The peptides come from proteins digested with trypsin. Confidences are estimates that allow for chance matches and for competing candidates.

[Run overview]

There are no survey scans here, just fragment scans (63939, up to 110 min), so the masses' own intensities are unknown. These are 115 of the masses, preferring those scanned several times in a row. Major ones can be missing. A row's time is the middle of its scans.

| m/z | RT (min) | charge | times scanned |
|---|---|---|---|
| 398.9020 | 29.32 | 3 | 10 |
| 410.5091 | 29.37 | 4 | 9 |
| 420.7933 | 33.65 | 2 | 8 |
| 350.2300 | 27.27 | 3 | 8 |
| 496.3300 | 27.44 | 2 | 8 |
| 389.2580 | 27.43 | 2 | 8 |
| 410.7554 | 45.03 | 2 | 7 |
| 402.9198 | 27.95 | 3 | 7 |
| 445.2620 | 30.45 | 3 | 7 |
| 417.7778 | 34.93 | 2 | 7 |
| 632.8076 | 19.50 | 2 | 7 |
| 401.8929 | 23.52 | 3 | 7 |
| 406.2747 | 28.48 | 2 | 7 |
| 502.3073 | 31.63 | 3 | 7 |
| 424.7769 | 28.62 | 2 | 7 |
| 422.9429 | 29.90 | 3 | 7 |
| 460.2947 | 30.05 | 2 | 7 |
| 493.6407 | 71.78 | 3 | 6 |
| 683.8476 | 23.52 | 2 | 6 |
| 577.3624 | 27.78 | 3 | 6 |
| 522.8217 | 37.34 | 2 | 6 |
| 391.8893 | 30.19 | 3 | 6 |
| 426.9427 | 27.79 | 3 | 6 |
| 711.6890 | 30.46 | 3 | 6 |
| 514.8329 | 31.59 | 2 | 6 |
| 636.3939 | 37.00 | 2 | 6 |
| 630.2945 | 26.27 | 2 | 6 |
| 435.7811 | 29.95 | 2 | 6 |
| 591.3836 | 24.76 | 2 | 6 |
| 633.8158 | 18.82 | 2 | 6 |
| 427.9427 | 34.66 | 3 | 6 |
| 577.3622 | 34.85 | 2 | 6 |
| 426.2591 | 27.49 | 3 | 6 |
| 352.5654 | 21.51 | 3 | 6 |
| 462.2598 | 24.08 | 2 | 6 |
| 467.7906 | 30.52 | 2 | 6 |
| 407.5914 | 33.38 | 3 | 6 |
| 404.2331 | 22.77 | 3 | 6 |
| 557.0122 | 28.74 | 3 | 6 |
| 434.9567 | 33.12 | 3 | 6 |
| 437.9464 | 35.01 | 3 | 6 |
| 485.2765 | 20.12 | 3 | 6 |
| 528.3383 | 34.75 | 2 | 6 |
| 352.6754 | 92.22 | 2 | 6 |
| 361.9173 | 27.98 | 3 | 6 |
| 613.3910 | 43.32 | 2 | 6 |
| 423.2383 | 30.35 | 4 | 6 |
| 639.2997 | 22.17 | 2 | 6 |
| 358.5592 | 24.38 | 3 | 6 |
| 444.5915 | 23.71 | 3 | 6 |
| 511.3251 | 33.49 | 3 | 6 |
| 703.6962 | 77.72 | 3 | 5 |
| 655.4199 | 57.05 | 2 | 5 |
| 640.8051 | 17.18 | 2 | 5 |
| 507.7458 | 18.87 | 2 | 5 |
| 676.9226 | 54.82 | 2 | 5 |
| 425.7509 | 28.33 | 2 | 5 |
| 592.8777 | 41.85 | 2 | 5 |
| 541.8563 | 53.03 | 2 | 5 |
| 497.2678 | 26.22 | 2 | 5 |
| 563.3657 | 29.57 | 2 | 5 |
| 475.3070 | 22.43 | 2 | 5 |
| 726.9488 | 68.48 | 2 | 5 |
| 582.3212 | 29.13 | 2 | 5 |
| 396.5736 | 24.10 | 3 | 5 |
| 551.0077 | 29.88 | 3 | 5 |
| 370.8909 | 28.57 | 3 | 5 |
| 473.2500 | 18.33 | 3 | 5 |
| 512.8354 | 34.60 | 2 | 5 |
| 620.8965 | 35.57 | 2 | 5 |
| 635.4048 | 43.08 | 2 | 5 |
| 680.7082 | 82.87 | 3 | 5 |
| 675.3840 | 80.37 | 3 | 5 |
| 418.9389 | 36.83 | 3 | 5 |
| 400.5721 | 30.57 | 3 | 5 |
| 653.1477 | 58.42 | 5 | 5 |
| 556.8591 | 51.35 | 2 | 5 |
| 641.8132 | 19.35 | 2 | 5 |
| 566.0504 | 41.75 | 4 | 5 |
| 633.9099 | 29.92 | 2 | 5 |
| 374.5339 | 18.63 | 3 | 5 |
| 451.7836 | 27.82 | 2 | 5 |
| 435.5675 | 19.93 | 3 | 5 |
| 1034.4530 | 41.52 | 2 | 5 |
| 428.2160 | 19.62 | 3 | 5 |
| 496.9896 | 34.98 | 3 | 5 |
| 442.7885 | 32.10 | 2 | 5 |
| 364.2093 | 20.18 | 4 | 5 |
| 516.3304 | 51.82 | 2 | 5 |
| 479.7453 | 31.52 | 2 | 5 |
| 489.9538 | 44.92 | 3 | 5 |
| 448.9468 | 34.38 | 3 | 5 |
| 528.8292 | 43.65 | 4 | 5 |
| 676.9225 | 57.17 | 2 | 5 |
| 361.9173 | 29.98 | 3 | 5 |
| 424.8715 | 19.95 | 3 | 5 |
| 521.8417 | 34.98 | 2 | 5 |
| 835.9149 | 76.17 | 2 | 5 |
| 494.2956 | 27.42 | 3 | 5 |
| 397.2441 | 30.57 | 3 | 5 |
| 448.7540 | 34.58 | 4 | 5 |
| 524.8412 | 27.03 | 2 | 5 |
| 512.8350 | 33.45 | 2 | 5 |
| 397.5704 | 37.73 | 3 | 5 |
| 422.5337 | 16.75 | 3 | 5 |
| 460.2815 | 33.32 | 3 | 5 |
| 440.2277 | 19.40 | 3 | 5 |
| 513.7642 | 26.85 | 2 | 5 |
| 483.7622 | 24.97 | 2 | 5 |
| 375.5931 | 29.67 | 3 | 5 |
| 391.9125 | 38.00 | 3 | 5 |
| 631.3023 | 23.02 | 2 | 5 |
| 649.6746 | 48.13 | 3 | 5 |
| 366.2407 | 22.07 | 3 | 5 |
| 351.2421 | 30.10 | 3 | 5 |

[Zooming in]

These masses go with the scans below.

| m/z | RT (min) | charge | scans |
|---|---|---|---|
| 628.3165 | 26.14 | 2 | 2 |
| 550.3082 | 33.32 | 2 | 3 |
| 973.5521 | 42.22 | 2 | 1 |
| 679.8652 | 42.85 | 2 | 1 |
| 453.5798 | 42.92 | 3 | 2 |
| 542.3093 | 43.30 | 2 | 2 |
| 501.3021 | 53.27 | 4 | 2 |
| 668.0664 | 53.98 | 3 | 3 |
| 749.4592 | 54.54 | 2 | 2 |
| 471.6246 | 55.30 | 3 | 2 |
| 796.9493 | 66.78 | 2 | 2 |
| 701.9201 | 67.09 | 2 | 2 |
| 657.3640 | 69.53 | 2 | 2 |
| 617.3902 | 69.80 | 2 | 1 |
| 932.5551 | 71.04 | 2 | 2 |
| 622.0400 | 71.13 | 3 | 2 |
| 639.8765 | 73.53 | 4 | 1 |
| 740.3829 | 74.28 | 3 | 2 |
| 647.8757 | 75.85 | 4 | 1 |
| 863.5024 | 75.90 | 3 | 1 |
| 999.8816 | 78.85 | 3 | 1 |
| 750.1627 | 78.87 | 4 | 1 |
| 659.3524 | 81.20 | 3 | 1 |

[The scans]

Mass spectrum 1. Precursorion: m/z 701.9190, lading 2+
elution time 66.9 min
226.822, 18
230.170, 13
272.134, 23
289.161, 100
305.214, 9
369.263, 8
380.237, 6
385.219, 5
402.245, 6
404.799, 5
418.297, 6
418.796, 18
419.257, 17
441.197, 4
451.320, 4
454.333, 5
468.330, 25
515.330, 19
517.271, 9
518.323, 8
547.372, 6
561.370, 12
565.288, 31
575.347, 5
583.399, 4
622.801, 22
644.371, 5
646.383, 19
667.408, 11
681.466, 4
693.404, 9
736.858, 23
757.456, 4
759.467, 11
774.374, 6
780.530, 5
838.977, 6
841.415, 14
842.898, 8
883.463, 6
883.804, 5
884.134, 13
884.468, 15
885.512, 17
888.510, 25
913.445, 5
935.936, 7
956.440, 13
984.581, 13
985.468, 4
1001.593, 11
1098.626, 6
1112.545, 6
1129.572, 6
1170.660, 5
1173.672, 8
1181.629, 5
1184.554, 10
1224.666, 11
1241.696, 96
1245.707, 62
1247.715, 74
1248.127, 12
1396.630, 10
Top hit: [TMTpro]-NVGAIEIIGGR (0.99)
Peak labels: 289.161 (y3+), 888.510 (b6+), 272.134 (y3-NH3+), 646.383 (b4+), 515.330 (y5+), 885.512 (y9+), 419.257 (b1+), 984.581 (y10+), 1001.593 (b7+), 759.467 (b5+), 305.214 (tag ion), 693.404 (precursor-NH3++), 518.323 (b2+), 402.245 (y4+), 575.347 (b3+), 644.371 (y6+), 385.219 (y4-NH3+), 757.456 (y7+)

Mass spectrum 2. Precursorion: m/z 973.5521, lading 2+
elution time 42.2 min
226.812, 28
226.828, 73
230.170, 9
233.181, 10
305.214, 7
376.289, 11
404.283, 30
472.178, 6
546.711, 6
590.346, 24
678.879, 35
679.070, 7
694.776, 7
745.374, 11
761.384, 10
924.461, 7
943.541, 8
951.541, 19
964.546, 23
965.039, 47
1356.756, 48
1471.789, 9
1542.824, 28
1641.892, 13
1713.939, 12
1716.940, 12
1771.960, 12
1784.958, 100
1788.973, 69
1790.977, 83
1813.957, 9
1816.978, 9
Top hit: [TMTpro]-VADK[TMTpro]YTQQTQR (0.99)
Peak labels: 1356.756 (y8+), 965.039 (precursor-NH3++), 678.879 (y8++), 404.283 (b1+), 1542.824 (y10+), 590.346 (b3+), 964.546 (precursor-H2O++), 1771.960 (b10+), 376.289 (a1+), 761.384 (y6+), 1471.789 (y9+), 924.461 (y7+), 305.214 (tag ion)

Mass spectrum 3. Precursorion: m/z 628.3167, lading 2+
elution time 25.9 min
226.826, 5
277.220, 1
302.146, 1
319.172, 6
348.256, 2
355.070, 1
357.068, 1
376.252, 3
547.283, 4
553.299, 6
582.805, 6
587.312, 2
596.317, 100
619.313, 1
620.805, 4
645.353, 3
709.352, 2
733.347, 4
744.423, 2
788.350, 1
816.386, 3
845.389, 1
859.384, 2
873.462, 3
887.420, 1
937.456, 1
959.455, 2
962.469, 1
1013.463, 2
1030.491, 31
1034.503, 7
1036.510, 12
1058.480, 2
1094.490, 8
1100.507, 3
Top hit: [TMTpro]-AM[Oxidation]GEVEGSR (0.90)
Peak labels: 596.317 (precursor-CH4SO++), 319.172 (y3+), 733.347 (y7+), 547.283 (y5+), 376.252 (b1+), 645.353 (b4-CH4SO+), 873.462 (b6-CH4SO+), 816.386 (y8-CH4SO+), 709.352 (b4+), 744.423 (b5-CH4SO+), 348.256 (a1+), 937.456 (b6+), 619.313 (precursor-H2O++), 302.146 (y3-NH3+)

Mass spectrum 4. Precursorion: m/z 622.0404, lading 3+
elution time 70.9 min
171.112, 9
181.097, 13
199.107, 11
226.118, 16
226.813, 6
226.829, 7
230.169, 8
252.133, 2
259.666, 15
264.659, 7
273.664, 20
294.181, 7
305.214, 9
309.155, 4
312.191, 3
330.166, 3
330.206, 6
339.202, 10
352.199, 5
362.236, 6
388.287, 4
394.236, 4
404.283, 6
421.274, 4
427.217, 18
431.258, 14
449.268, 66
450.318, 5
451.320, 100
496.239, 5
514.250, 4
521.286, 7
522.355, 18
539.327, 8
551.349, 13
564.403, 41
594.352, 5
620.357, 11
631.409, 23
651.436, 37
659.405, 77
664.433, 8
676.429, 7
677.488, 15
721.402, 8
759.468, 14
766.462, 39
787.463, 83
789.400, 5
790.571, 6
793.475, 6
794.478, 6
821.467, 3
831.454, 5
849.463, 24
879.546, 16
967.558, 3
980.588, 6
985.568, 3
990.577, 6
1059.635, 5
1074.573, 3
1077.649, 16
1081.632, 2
Top hit: [TMTpro]-GSPIQPTLDSLK[TMTpro] (0.99)
Peak labels: 451.320 (y1+), 787.463 (b5+), 659.405 (b4+), 449.268 (b2+), 564.403 (y2+), 766.462 (y4+), 651.436 (y3+), 631.409 (a4+), 427.217 (int(PTLD)), 226.118 (int(QP)), 879.546 (y5+), 1077.649 (y7+), 759.468 (a5+), 431.258 (b2-H2O+), 181.097 (int(PT-H2O)), 199.107 (int(PT)), 339.202 (int(PIQ)), 171.112 (int(PT-CO)), 305.214 (tag ion), 539.327 (y7++), 294.181 (int(PTL-H2O)), 980.588 (y6+), 362.236 (b1+), 1059.635 (y7-H2O+), 594.352 (y8-H2O++), 421.274 (a2+), 514.250 (int(PTLDS)), 967.558 (b7-H2O+), 985.568 (b7+), 312.191 (int(PTL)), 330.166 (int(TLD))

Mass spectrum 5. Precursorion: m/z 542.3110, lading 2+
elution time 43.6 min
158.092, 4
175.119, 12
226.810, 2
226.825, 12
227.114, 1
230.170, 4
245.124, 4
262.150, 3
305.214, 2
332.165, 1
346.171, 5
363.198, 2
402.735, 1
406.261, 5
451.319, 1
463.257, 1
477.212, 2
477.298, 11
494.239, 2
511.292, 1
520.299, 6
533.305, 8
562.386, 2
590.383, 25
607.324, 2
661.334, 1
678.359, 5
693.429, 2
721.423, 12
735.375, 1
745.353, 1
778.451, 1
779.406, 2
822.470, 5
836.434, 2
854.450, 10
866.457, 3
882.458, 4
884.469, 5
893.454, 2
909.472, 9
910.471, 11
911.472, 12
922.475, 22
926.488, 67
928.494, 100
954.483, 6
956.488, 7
Top hit: [TMTpro]-TALMTSR (0.99)
Peak labels: 590.383 (b3+), 721.423 (b4+), 175.119 (y1+), 477.298 (b2+), 533.305 (precursor-H2O++), 406.261 (b1+), 678.359 (y6+), 346.171 (y3-NH3+), 822.470 (b5+), 245.124 (y2-NH3+), 158.092 (y1-NH3+), 262.150 (y2+), 477.212 (y4-NH3+), 494.239 (y4+), 363.198 (y3+), 607.324 (y5+), 562.386 (a3+), 693.429 (a4+), 305.214 (tag ion), 661.334 (y6-NH3+)

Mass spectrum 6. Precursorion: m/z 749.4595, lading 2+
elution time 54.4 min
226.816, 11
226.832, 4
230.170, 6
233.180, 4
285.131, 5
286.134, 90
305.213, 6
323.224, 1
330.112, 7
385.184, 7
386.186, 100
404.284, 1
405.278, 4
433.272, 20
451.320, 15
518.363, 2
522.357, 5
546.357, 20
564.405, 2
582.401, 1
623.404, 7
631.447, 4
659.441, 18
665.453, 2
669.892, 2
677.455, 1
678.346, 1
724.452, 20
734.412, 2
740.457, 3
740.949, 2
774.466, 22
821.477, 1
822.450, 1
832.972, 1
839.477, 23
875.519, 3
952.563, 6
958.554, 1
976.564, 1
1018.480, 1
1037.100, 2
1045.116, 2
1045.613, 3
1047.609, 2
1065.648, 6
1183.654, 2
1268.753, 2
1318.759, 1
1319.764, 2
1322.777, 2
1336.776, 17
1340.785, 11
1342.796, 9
Top hit: [TMTpro]-QLIN[Deamidated]TTAK[TMTpro] (0.99)
Peak labels: 839.477 (y5+), 774.466 (b4+), 433.272 (b1+), 546.357 (b2+), 724.452 (y4+), 659.441 (b3+), 451.320 (y1+), 623.404 (y3+), 1065.648 (y7+), 952.563 (y6+), 305.213 (tag ion), 522.357 (y2+), 405.278 (a1+), 631.447 (a3+), 740.457 (precursor-H2O++), 875.519 (b5+), 518.363 (a2+), 1047.609 (b7+), 740.949 (precursor-NH3++), 976.564 (b6+), 822.450 (y5-NH3+), 958.554 (b6-H2O+)

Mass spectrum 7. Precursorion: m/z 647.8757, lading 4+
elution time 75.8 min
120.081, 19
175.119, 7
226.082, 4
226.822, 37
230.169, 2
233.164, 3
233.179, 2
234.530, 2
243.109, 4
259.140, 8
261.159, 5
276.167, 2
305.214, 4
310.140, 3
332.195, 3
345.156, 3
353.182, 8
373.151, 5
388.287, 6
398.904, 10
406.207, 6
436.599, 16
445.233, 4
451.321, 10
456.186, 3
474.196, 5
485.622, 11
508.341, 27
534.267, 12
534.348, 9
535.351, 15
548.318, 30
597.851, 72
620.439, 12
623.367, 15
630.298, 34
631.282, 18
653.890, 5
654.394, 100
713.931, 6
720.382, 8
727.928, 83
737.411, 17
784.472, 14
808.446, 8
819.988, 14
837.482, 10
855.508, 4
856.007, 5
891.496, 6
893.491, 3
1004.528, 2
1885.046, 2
Top hit: [TMTpro]-ADDK[TMTpro]GVIFIAAAANDGK[TMTpro] (0.99)
Peak labels: 654.394 (b7++), 727.928 (b8++), 597.851 (b6++), 548.318 (b5++), 508.341 (y2+), 120.081 (imm F), 737.411 (y4+), 623.367 (y3+), 784.472 (b9++), 819.988 (b10++), 451.321 (y1+), 808.446 (y5+), 720.382 (y4-NH3+), 261.159 (int(IF)), 856.007 (b11++ isotope), 855.508 (b11++), 305.214 (tag ion), 233.164 (int(IF-CO)), 332.195 (int(FIA)), 1004.528 (y8-NH3+)

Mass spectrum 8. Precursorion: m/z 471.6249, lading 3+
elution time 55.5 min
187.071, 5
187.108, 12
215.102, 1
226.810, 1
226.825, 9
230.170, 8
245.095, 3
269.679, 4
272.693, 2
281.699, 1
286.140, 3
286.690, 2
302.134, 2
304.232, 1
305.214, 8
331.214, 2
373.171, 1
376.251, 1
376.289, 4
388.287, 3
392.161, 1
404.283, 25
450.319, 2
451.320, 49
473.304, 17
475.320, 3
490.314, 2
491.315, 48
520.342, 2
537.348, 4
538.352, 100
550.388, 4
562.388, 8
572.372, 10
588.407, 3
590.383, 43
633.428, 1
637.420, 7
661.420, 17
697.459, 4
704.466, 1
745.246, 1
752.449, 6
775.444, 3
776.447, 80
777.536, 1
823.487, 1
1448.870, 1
Top hit: [TMTpro]-VSVADVSK[TMTpro] (0.99)
Peak labels: 538.352 (y2+), 776.447 (b5+), 451.320 (y1+), 491.315 (b2+), 590.383 (b3+), 404.283 (b1+), 661.420 (b4+), 473.304 (b2-H2O+), 187.108 (int(SV)), 572.372 (b3-H2O+), 562.388 (a3+), 305.214 (tag ion), 637.420 (y3+), 752.449 (y4+), 187.071 (int(AD)), 376.289 (a1+), 269.679 (y2++), 286.140 (int(VAD)), 520.342 (y2-H2O+), 302.134 (int(DVS)), 823.487 (y5+), 373.171 (int(SVAD)), 633.428 (a4+), 215.102 (int(DV))

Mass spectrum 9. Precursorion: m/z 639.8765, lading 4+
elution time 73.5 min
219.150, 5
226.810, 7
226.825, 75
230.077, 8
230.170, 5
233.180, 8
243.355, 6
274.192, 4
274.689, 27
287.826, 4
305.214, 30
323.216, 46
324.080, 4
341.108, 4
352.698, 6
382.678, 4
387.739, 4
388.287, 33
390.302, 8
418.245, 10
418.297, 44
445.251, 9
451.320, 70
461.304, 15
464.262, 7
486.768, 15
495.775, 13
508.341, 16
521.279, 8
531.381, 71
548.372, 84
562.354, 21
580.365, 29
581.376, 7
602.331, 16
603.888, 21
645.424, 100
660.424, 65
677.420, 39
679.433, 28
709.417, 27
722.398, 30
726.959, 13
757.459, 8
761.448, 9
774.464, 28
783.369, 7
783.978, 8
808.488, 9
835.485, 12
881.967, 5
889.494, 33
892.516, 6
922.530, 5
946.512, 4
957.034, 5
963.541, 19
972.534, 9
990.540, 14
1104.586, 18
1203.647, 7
Top hit: [TMTpro]-LLENDTNVFK[TMTpro]EPPK[TMTpro] (0.99)
Peak labels: 645.424 (y3+), 548.372 (y2+), 531.381 (b2+), 451.320 (y1+), 660.424 (b3+), 323.216 (y3++), 418.297 (b1+), 677.420 (y6++), 889.494 (b5+), 305.214 (tag ion), 774.464 (b4+), 709.417 (int(FK[TMTpro]E)), 274.689 (y2++), 562.354 (int(K[TMTpro]E)), 603.888 (y5++), 1104.586 (b7+), 990.540 (b6+), 726.959 (y7++), 808.488 (int(VFK[TMTpro]E)), 972.534 (b6-H2O+), 230.077 (int(ND)), 390.302 (a1+), 783.978 (y8++), 1203.647 (b8+), 387.739 (y4++)
Probable second peptide in the scan: [TMTpro]-TTASGLQYIVEK[TMTpro], 3+, precursor 640.04. Ions: 580.365 (y2+), 679.433 (y3+), 722.398 (b5+), 835.485 (b6+), 963.541 (b7+)

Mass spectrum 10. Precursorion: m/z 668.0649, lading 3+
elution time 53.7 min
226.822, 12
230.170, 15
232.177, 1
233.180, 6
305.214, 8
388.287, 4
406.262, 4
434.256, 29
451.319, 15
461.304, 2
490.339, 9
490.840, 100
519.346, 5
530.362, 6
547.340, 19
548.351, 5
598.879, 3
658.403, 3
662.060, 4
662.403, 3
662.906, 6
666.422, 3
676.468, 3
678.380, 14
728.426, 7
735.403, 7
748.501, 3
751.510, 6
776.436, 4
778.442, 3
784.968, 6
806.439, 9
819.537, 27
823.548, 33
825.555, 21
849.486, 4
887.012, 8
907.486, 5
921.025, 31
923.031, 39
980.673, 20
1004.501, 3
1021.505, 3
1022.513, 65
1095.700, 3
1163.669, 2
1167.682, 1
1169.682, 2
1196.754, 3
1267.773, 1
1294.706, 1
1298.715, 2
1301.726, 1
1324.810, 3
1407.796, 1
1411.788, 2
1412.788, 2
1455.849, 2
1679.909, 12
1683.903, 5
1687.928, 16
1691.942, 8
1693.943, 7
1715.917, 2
Top hit: [TMTpro]-EIMGATDPK[TMTpro]K[TMTpro] (0.99)
Peak labels: 490.840 (y3++), 1022.513 (b7+), 434.256 (b1+), 980.673 (y3+), 547.340 (b2+), 451.319 (y1+), 678.380 (b3+), 806.439 (b5+), 305.214 (tag ion), 735.403 (b4+), 728.426 (y8++), 784.968 (y9++), 530.362 (int(PK[TMTpro])), 662.906 (y7++), 548.351 (y4++), 907.486 (b6+), 519.346 (a2+), 662.060 (precursor-H2O+++), 776.436 (b9++), 406.262 (a1+), 1324.810 (y7+), 598.879 (y5++), 1004.501 (b7-H2O+), 1196.754 (y5+), 1095.700 (y4+), 778.442 (a5+), 1455.849 (y8+), 1267.773 (y6+)

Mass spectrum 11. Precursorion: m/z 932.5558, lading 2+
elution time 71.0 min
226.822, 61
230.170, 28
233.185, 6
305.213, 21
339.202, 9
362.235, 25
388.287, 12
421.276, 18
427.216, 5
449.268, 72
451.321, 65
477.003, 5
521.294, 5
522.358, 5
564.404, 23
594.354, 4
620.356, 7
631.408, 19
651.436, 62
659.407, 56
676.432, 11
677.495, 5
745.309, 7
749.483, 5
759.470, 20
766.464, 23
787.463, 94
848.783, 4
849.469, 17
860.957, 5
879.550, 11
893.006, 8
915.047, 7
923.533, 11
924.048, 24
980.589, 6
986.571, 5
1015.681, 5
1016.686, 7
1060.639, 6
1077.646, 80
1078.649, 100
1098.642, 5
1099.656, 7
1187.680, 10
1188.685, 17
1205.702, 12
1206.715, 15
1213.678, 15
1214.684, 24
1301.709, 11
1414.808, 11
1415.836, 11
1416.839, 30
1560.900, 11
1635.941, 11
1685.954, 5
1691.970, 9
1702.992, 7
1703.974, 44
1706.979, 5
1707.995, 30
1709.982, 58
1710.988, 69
The same neutral mass as scan 4, at another charge and at about the same time. Shared peaks include scan 4's b5+, y1+, y2+, y3+, y4+, y5+, y6+ and y7+.
Top hit: [TMTpro]-GSPIQPTLDSLK[TMTpro] (0.99)
Peak labels: 1078.649 (y7+ isotope), 787.463 (b5+), 1077.646 (y7+), 449.268 (b2+), 451.321 (y1+), 651.436 (y3+), 659.407 (b4+), 362.235 (b1+), 924.048 (precursor-NH3++), 766.464 (y4+), 564.404 (y2+), 305.213 (tag ion), 759.470 (a5+), 631.408 (a4+), 421.276 (a2+), 1188.685 (y8-NH3+), 1206.715 (y8+ isotope), 1213.678 (b9+), 1205.702 (y8+), 1415.836 (y10+), 879.550 (y5+), 1187.680 (y8-H2O+), 339.202 (int(PIQ)), 980.589 (y6+), 427.216 (int(PTLD)), 1098.642 (b8+), 594.354 (y8-H2O++)

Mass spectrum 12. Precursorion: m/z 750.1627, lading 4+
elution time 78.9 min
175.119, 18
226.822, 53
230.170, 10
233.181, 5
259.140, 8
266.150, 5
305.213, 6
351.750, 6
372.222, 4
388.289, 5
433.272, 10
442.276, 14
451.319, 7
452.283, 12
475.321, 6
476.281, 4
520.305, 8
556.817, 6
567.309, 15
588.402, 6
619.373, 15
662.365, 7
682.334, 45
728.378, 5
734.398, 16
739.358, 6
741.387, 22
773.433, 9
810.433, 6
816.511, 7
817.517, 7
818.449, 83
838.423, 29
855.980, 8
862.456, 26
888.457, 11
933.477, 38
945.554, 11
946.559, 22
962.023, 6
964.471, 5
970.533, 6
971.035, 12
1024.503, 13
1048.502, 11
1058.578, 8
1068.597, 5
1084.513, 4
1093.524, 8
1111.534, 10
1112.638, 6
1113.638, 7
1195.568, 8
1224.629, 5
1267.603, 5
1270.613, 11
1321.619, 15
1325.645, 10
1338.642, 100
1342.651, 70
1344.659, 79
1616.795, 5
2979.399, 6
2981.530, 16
Top hit: [TMTpro]-QSVDQPVQTGYK[TMTpro]AVDSMIPIGR (0.99)
Peak labels: 862.456 (b5+), 175.119 (y1+), 734.398 (b4+), 619.373 (b3+), 442.276 (y4+), 971.035 (b12++ isotope), 888.457 (y8+), 433.272 (b1+), 773.433 (y7+), 520.305 (b2+), 855.980 (y13++), 1058.578 (b7+), 962.023 (b12-NH3++), 970.533 (b12++), 305.213 (tag ion), 1068.597 (y17++)
Probable second peptide in the scan: [TMTpro]-FDDGVWSLTR, 2+, precursor 750.39. Ions: 476.281 (y4+), 567.309 (b2+), 662.365 (y5+), 682.334 (b3+), 739.358 (b4+), 818.449 (y7+), 838.423 (b5+), 933.477 (y8+), 1024.503 (b6+), 1048.502 (y9+), 1111.534 (b7+)

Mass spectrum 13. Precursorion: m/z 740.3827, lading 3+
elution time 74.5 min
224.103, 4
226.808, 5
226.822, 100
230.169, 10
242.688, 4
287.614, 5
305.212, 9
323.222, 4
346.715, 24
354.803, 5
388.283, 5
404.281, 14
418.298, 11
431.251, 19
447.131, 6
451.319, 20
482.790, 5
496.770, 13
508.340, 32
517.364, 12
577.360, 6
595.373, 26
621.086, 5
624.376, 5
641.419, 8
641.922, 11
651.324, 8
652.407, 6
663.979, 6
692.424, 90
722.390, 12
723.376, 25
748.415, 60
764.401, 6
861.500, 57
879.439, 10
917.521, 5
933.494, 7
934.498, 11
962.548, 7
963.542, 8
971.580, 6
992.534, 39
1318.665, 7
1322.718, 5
Top hit: [TMTpro]-IAGSDIMMSDAMPSGK[TMTpro] (0.99)
Peak labels: 692.424 (y4+), 748.415 (b5+), 861.500 (b6+), 992.534 (b7+), 508.340 (y2+), 595.373 (y3+), 346.715 (y4++), 451.319 (y1+), 418.298 (b1+), 305.212 (tag ion), 577.360 (y3-H2O+)

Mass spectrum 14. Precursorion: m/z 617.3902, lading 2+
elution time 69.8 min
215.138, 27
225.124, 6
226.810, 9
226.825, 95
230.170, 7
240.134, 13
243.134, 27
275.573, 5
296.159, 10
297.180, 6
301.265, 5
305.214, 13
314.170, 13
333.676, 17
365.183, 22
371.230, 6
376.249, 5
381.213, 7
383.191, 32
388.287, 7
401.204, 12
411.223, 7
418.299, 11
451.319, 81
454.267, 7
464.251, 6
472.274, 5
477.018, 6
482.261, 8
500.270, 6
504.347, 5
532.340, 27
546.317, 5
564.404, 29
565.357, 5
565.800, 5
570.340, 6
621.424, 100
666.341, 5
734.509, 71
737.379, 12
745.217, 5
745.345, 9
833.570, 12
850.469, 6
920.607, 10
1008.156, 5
Top hit: EIASVLGIK[TMTpro] (0.99)
Peak labels: 621.424 (y3+), 451.319 (y1+), 734.509 (y4+), 383.191 (b4-H2O+), 564.404 (y2+), 243.134 (b2+), 215.138 (a2+), 305.214 (tag ion), 314.170 (b3+), 833.570 (y5+), 401.204 (b4+), 296.159 (b3-H2O+), 920.607 (y6+), 482.261 (b5-H2O+), 225.124 (b2-H2O+), 500.270 (b5+), 371.230 (int(IASV)), 472.274 (a5+)

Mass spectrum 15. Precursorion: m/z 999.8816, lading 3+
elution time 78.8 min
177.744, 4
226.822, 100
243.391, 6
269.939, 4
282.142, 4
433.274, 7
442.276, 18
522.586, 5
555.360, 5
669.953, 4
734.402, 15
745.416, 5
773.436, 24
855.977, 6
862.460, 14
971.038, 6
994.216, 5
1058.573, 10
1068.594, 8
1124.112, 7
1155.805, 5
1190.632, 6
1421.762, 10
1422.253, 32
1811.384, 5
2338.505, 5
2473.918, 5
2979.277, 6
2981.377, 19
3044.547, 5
The same neutral mass as scan 12, at another charge and at about the same time. Recurring here: scan 12's b1+, b4+, b5+, b7+, y4+, y7+, y13++ and y17++.
Top hit: [TMTpro]-QSVDQPVQTGYK[TMTpro]AVDSMIPIGR (0.90)
Peak labels: 773.436 (y7+), 442.276 (y4+), 734.402 (b4+), 862.460 (b5+), 1058.573 (b7+), 1068.594 (y17++), 433.274 (b1+), 1124.112 (y18-NH3++), 855.977 (y13++), 994.216 (precursor-NH3+++), 555.360 (y5+)

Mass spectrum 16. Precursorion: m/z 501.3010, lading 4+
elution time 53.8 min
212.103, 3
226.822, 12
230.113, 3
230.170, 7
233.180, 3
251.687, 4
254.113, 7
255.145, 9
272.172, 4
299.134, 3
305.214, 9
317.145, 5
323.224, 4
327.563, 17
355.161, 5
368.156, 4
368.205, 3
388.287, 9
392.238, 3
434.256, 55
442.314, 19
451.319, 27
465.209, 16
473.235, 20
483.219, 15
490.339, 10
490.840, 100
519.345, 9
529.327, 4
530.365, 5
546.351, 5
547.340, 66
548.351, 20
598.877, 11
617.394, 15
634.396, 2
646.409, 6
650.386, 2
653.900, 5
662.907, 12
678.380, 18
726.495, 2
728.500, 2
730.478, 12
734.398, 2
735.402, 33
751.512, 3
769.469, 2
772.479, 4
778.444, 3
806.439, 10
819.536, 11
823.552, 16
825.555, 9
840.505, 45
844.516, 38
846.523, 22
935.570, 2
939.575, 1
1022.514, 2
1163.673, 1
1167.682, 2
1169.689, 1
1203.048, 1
The same neutral mass as scan 10, in a different charge state and at about the same time. Shared peaks include that scan's b4+, b5+, b7+, y1+, y3++, y4++, y5++ and y7++.
Top hit: [TMTpro]-EIMGATDPK[TMTpro]K[TMTpro] (0.99)
Peak labels: 490.840 (y3++), 547.340 (b2+), 434.256 (b1+), 735.402 (b4+), 451.319 (y1+), 548.351 (y4++), 442.314 (y2++), 678.380 (b3+), 327.563 (y3+++), 662.907 (y7++), 598.877 (y5++), 806.439 (b5+), 305.214 (tag ion), 519.345 (a2+), 653.900 (y7-H2O++), 530.365 (int(PK[TMTpro])), 529.327 (b2-H2O+), 212.103 (int(GAT-H2O)), 230.113 (int(GAT)), 778.444 (a5+), 650.386 (a3+), 634.396 (y6++), 1022.514 (b7+)

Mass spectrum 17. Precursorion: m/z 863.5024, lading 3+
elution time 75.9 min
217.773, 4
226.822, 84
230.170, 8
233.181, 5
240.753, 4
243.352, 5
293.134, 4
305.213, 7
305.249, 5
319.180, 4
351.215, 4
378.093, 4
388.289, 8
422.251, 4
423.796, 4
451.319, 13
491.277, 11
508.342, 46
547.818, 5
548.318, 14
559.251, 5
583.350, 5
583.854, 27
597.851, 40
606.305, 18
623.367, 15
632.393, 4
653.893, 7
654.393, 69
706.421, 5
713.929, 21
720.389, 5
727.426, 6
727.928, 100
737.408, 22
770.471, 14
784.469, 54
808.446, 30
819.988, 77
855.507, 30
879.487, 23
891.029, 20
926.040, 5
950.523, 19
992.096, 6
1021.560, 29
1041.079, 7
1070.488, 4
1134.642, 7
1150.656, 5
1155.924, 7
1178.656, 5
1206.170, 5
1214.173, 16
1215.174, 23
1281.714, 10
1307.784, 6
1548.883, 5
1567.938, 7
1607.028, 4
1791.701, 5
Same neutral mass as scan 7, at another charge and at about the same time. Recurring here: that scan's b9++, b10++, b11++, y1+, y2+, y3+, y4+ and y5+.
Top hit: [TMTpro]-ADDK[TMTpro]GVIFIAAAANDGK[TMTpro] (0.99)
Peak labels: 727.928 (b8++), 819.988 (b10++), 654.393 (b7++), 784.469 (b9++), 508.342 (y2+), 597.851 (b6++), 855.507 (b11++), 808.446 (y5+), 1021.560 (y8+), 879.487 (y6+), 737.408 (y4+), 891.029 (b12++), 950.523 (y7+), 606.305 (b3+), 623.367 (y3+), 548.318 (b5++), 451.319 (y1+), 491.277 (b2+), 1281.714 (y10+), 1041.079 (b15++), 305.213 (tag ion), 1134.642 (y9+), 1567.938 (b9+), 992.096 (y14++), 1307.784 (b7+), 720.389 (y4-NH3+)

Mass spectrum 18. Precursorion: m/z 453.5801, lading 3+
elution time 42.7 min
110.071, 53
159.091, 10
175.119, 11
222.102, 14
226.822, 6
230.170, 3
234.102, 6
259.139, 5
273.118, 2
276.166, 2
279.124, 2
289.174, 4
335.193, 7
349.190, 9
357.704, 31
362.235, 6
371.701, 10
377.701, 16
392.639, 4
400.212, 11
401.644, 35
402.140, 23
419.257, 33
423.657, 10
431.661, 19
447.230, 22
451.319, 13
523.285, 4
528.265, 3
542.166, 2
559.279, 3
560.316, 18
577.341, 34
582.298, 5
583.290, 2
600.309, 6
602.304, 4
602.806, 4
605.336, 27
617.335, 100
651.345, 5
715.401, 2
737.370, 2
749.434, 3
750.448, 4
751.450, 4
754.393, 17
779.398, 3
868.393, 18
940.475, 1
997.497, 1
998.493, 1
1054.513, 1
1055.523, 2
Top hit: [TMTpro]-GGWHGLGNTR (0.99)
Peak labels: 617.335 (y6+), 110.071 (imm H), 577.341 (a3+), 419.257 (b2+), 605.336 (b3+), 447.230 (y4+), 560.316 (y5+), 754.393 (y7+), 377.701 (y7++), 400.212 (b5++), 175.119 (y1+), 371.701 (b4++), 159.091 (imm W), 600.309 (y6-NH3+), 362.235 (b1+), 259.139 (y2-NH3+), 737.370 (y7-NH3+), 276.166 (y2+), 273.118 (int(GNT)), 998.493 (y9+ isotope), 997.497 (y9+), 940.475 (y8+)

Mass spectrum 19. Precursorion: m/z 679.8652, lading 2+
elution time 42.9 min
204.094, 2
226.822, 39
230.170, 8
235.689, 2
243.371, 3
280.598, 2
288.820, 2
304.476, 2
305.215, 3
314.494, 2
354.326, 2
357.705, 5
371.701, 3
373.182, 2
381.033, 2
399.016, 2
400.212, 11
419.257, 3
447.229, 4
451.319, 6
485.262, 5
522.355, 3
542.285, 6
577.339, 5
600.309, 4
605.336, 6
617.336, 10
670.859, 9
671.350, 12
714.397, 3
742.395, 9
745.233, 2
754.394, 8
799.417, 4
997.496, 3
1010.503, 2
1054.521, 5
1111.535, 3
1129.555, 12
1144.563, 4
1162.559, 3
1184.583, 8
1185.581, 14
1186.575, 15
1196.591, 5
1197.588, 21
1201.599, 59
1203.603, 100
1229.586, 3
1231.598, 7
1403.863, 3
Same neutral mass as scan 18, in a different charge state and at about the same time. The peaks in common include scan 18's b2+, b3+, b5++, y4+, y6+, y7+ and y9+.
Top hit: [TMTpro]-GGWHGLGNTR (0.99)
Peak labels: 671.350 (precursor-NH3++), 400.212 (b5++), 617.336 (y6+), 670.859 (precursor-H2O++), 742.395 (b4+), 754.394 (y7+), 542.285 (b8++), 605.336 (b3+), 577.339 (a3+), 485.262 (b7++), 799.417 (b5+), 600.309 (y6-NH3+), 447.229 (y4+), 997.496 (y9+), 714.397 (a4+), 305.215 (tag ion), 419.257 (b2+), 373.182 (y3-NH3+)

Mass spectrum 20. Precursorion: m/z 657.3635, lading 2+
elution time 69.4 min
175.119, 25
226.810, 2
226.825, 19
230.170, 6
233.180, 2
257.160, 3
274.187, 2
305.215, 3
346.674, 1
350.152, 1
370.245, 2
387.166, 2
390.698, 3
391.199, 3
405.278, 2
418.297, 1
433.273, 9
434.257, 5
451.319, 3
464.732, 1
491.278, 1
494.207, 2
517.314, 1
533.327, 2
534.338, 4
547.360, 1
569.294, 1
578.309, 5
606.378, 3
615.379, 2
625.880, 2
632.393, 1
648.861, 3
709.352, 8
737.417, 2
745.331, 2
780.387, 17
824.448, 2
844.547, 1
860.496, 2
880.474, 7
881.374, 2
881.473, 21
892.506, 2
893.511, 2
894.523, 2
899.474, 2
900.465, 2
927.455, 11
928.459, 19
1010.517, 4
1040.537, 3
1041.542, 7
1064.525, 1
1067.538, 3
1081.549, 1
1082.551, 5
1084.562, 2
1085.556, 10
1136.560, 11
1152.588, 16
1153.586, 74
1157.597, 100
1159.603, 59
Top hit: [TMTpro]-EGSMAFLVR (0.99)
Peak labels: 175.119 (y1+), 780.387 (b5+), 927.455 (b6+), 709.352 (b4+), 880.474 (y8+), 578.309 (b3+), 434.257 (b1+), 534.338 (y4+), 305.215 (tag ion), 257.160 (y2-NH3+), 1040.537 (b7+), 370.245 (y3-NH3+), 274.187 (y2+), 517.314 (y4-NH3+), 491.278 (b2+)

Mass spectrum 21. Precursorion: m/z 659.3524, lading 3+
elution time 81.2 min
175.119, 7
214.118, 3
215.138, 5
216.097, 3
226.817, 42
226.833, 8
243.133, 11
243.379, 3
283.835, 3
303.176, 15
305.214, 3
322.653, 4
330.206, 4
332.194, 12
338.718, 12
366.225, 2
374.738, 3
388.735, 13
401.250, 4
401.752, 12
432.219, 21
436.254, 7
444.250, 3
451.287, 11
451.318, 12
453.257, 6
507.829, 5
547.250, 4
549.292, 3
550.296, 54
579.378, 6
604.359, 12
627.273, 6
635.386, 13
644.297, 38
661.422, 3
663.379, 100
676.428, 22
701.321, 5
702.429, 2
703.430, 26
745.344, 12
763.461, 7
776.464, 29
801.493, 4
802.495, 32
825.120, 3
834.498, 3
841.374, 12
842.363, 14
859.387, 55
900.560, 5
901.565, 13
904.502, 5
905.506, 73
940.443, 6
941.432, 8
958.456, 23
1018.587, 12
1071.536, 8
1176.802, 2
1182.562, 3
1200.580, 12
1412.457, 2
Top hit: [TMTpro]-MNLIEIVNTPDEQR (0.99)
Peak labels: 663.379 (b3+), 905.506 (b5+), 859.387 (y7+), 550.296 (b2+), 644.297 (y5+), 776.464 (b4+), 958.456 (y8+), 432.219 (y3+), 303.176 (y2+), 842.363 (y7-NH3+), 635.386 (a3+), 841.374 (y7-H2O+), 745.344 (y6+), 1200.580 (y10+), 1018.587 (b6+), 243.133 (int(IE)), 1071.536 (y9+), 941.432 (y8-NH3+), 175.119 (y1+), 436.254 (b1+), 627.273 (y5-NH3+), 940.443 (y8-H2O+), 215.138 (int(IE-CO)), 322.653 (y5++), 547.250 (y4+), 1182.562 (y10-H2O+), 216.097 (int(NT)), 305.214 (tag ion), 214.118 (int(VN))
Probable second peptide in the scan: [TMTpro]-ALDVVVLEASPQK[TMTpro], 3+, precursor 659.73. Ions: 451.318 (y1+), 579.378 (y2+), 604.359 (b3+), 676.428 (y3+), 703.430 (b4+), 763.461 (y4+), 802.495 (b5+), 834.498 (y5+), 901.565 (b6+)

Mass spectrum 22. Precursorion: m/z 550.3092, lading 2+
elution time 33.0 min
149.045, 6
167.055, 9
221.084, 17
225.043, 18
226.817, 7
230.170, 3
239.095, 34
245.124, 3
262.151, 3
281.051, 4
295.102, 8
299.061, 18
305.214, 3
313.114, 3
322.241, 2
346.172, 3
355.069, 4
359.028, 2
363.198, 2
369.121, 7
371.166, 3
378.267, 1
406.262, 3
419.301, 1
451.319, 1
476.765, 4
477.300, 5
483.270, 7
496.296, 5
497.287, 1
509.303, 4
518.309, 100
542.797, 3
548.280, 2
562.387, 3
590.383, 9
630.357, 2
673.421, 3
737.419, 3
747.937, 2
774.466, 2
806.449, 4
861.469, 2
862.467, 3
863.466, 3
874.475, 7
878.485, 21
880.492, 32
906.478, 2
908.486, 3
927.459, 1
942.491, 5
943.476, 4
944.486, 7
Compared with scan 5, this peptide measures about 16.00 Da heavier. The peaks in common include scan 5's b1+, b2+, b3+, y2+ and y3+. Shifted by that mass: that scan's b4+ to 737.419.
Top hit: [TMTpro]-TALM[Oxidation]TSR (0.90)
Peak labels: 518.309 (precursor-CH4SO++), 590.383 (b3+), 477.300 (b2+), 562.387 (a3+), 346.172 (y3-NH3+), 262.151 (y2+), 673.421 (b4-CH4SO+), 737.419 (b4+), 305.214 (tag ion), 245.124 (y2-NH3+), 406.262 (b1+), 363.198 (y3+), 630.357 (y6-CH4SO+), 774.466 (b5-CH4SO+), 378.267 (a1+)

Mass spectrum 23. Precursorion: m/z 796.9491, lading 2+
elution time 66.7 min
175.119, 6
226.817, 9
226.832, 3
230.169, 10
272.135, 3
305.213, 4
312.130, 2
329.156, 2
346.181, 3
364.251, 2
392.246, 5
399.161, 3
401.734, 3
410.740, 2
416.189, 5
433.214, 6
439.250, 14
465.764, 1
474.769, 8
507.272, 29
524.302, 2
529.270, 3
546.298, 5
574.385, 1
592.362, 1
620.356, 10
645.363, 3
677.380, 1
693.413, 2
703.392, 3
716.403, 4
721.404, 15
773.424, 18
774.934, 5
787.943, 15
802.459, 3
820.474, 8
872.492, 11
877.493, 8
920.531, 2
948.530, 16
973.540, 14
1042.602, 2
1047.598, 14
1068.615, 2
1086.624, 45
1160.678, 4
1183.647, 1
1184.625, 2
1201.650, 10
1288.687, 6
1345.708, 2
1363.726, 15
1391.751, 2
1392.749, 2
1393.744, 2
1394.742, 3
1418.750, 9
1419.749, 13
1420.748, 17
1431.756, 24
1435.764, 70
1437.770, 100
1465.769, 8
Top hit: [TMTpro]-SDLTVGAVLSGNR (0.99)
Peak labels: 1086.624 (y11+), 507.272 (b2+), 773.424 (y8+), 948.530 (b7+), 787.943 (precursor-H2O++), 721.404 (b4+), 1047.598 (b8+), 973.540 (y10+), 872.492 (y9+), 1201.650 (y12+), 620.356 (b3+), 877.493 (b6+), 820.474 (b5+), 433.214 (y4+), 175.119 (y1+), 392.246 (b1+), 416.189 (y4-NH3+), 546.298 (y5+), 1160.678 (b9+), 305.213 (tag ion), 716.403 (y7+), 346.181 (y3+), 703.392 (b4-H2O+), 272.135 (y2-NH3+), 529.270 (y5-NH3+), 645.363 (y6+), 802.459 (b5-H2O+), 1184.625 (y12-NH3+), 329.156 (y3-NH3+), 364.251 (a1+), 1068.615 (y11-H2O+), 920.531 (a7+), 693.413 (a4+), 592.362 (a3+), 1183.647 (y12-H2O+)

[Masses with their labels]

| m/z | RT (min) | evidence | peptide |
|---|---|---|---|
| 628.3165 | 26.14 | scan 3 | [TMTpro]-AM[Oxidation]GEVEGSR |
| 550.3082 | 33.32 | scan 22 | [TMTpro]-TALM[Oxidation]TSR |
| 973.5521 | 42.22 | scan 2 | [TMTpro]-VADK[TMTpro]YTQQTQR |
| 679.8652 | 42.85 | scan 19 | [TMTpro]-GGWHGLGNTR |
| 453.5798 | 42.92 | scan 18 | [TMTpro]-GGWHGLGNTR |
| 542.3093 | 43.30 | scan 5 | [TMTpro]-TALMTSR |
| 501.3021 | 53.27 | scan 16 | [TMTpro]-EIMGATDPK[TMTpro]K[TMTpro] |
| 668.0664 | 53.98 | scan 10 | [TMTpro]-EIMGATDPK[TMTpro]K[TMTpro] |
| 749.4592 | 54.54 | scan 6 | [TMTpro]-QLIN[Deamidated]TTAK[TMTpro] |
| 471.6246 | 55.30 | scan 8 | [TMTpro]-VSVADVSK[TMTpro] |
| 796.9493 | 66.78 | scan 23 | [TMTpro]-SDLTVGAVLSGNR |
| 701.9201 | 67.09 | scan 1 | [TMTpro]-NVGAIEIIGGR |
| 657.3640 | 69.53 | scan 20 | [TMTpro]-EGSMAFLVR |
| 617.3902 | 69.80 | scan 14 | EIASVLGIK[TMTpro] |
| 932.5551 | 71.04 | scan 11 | [TMTpro]-GSPIQPTLDSLK[TMTpro] |
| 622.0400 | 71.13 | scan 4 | [TMTpro]-GSPIQPTLDSLK[TMTpro] |
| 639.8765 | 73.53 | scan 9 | [TMTpro]-LLENDTNVFK[TMTpro]EPPK[TMTpro] |
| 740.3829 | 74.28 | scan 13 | [TMTpro]-IAGSDIMMSDAMPSGK[TMTpro] |
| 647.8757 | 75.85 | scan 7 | [TMTpro]-ADDK[TMTpro]GVIFIAAAANDGK[TMTpro] |
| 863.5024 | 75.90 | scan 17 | [TMTpro]-ADDK[TMTpro]GVIFIAAAANDGK[TMTpro] |
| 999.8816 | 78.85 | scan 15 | [TMTpro]-QSVDQPVQTGYK[TMTpro]AVDSMIPIGR |
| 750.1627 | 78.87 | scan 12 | [TMTpro]-QSVDQPVQTGYK[TMTpro]AVDSMIPIGR |
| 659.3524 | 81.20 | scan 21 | [TMTpro]-MNLIEIVNTPDEQR |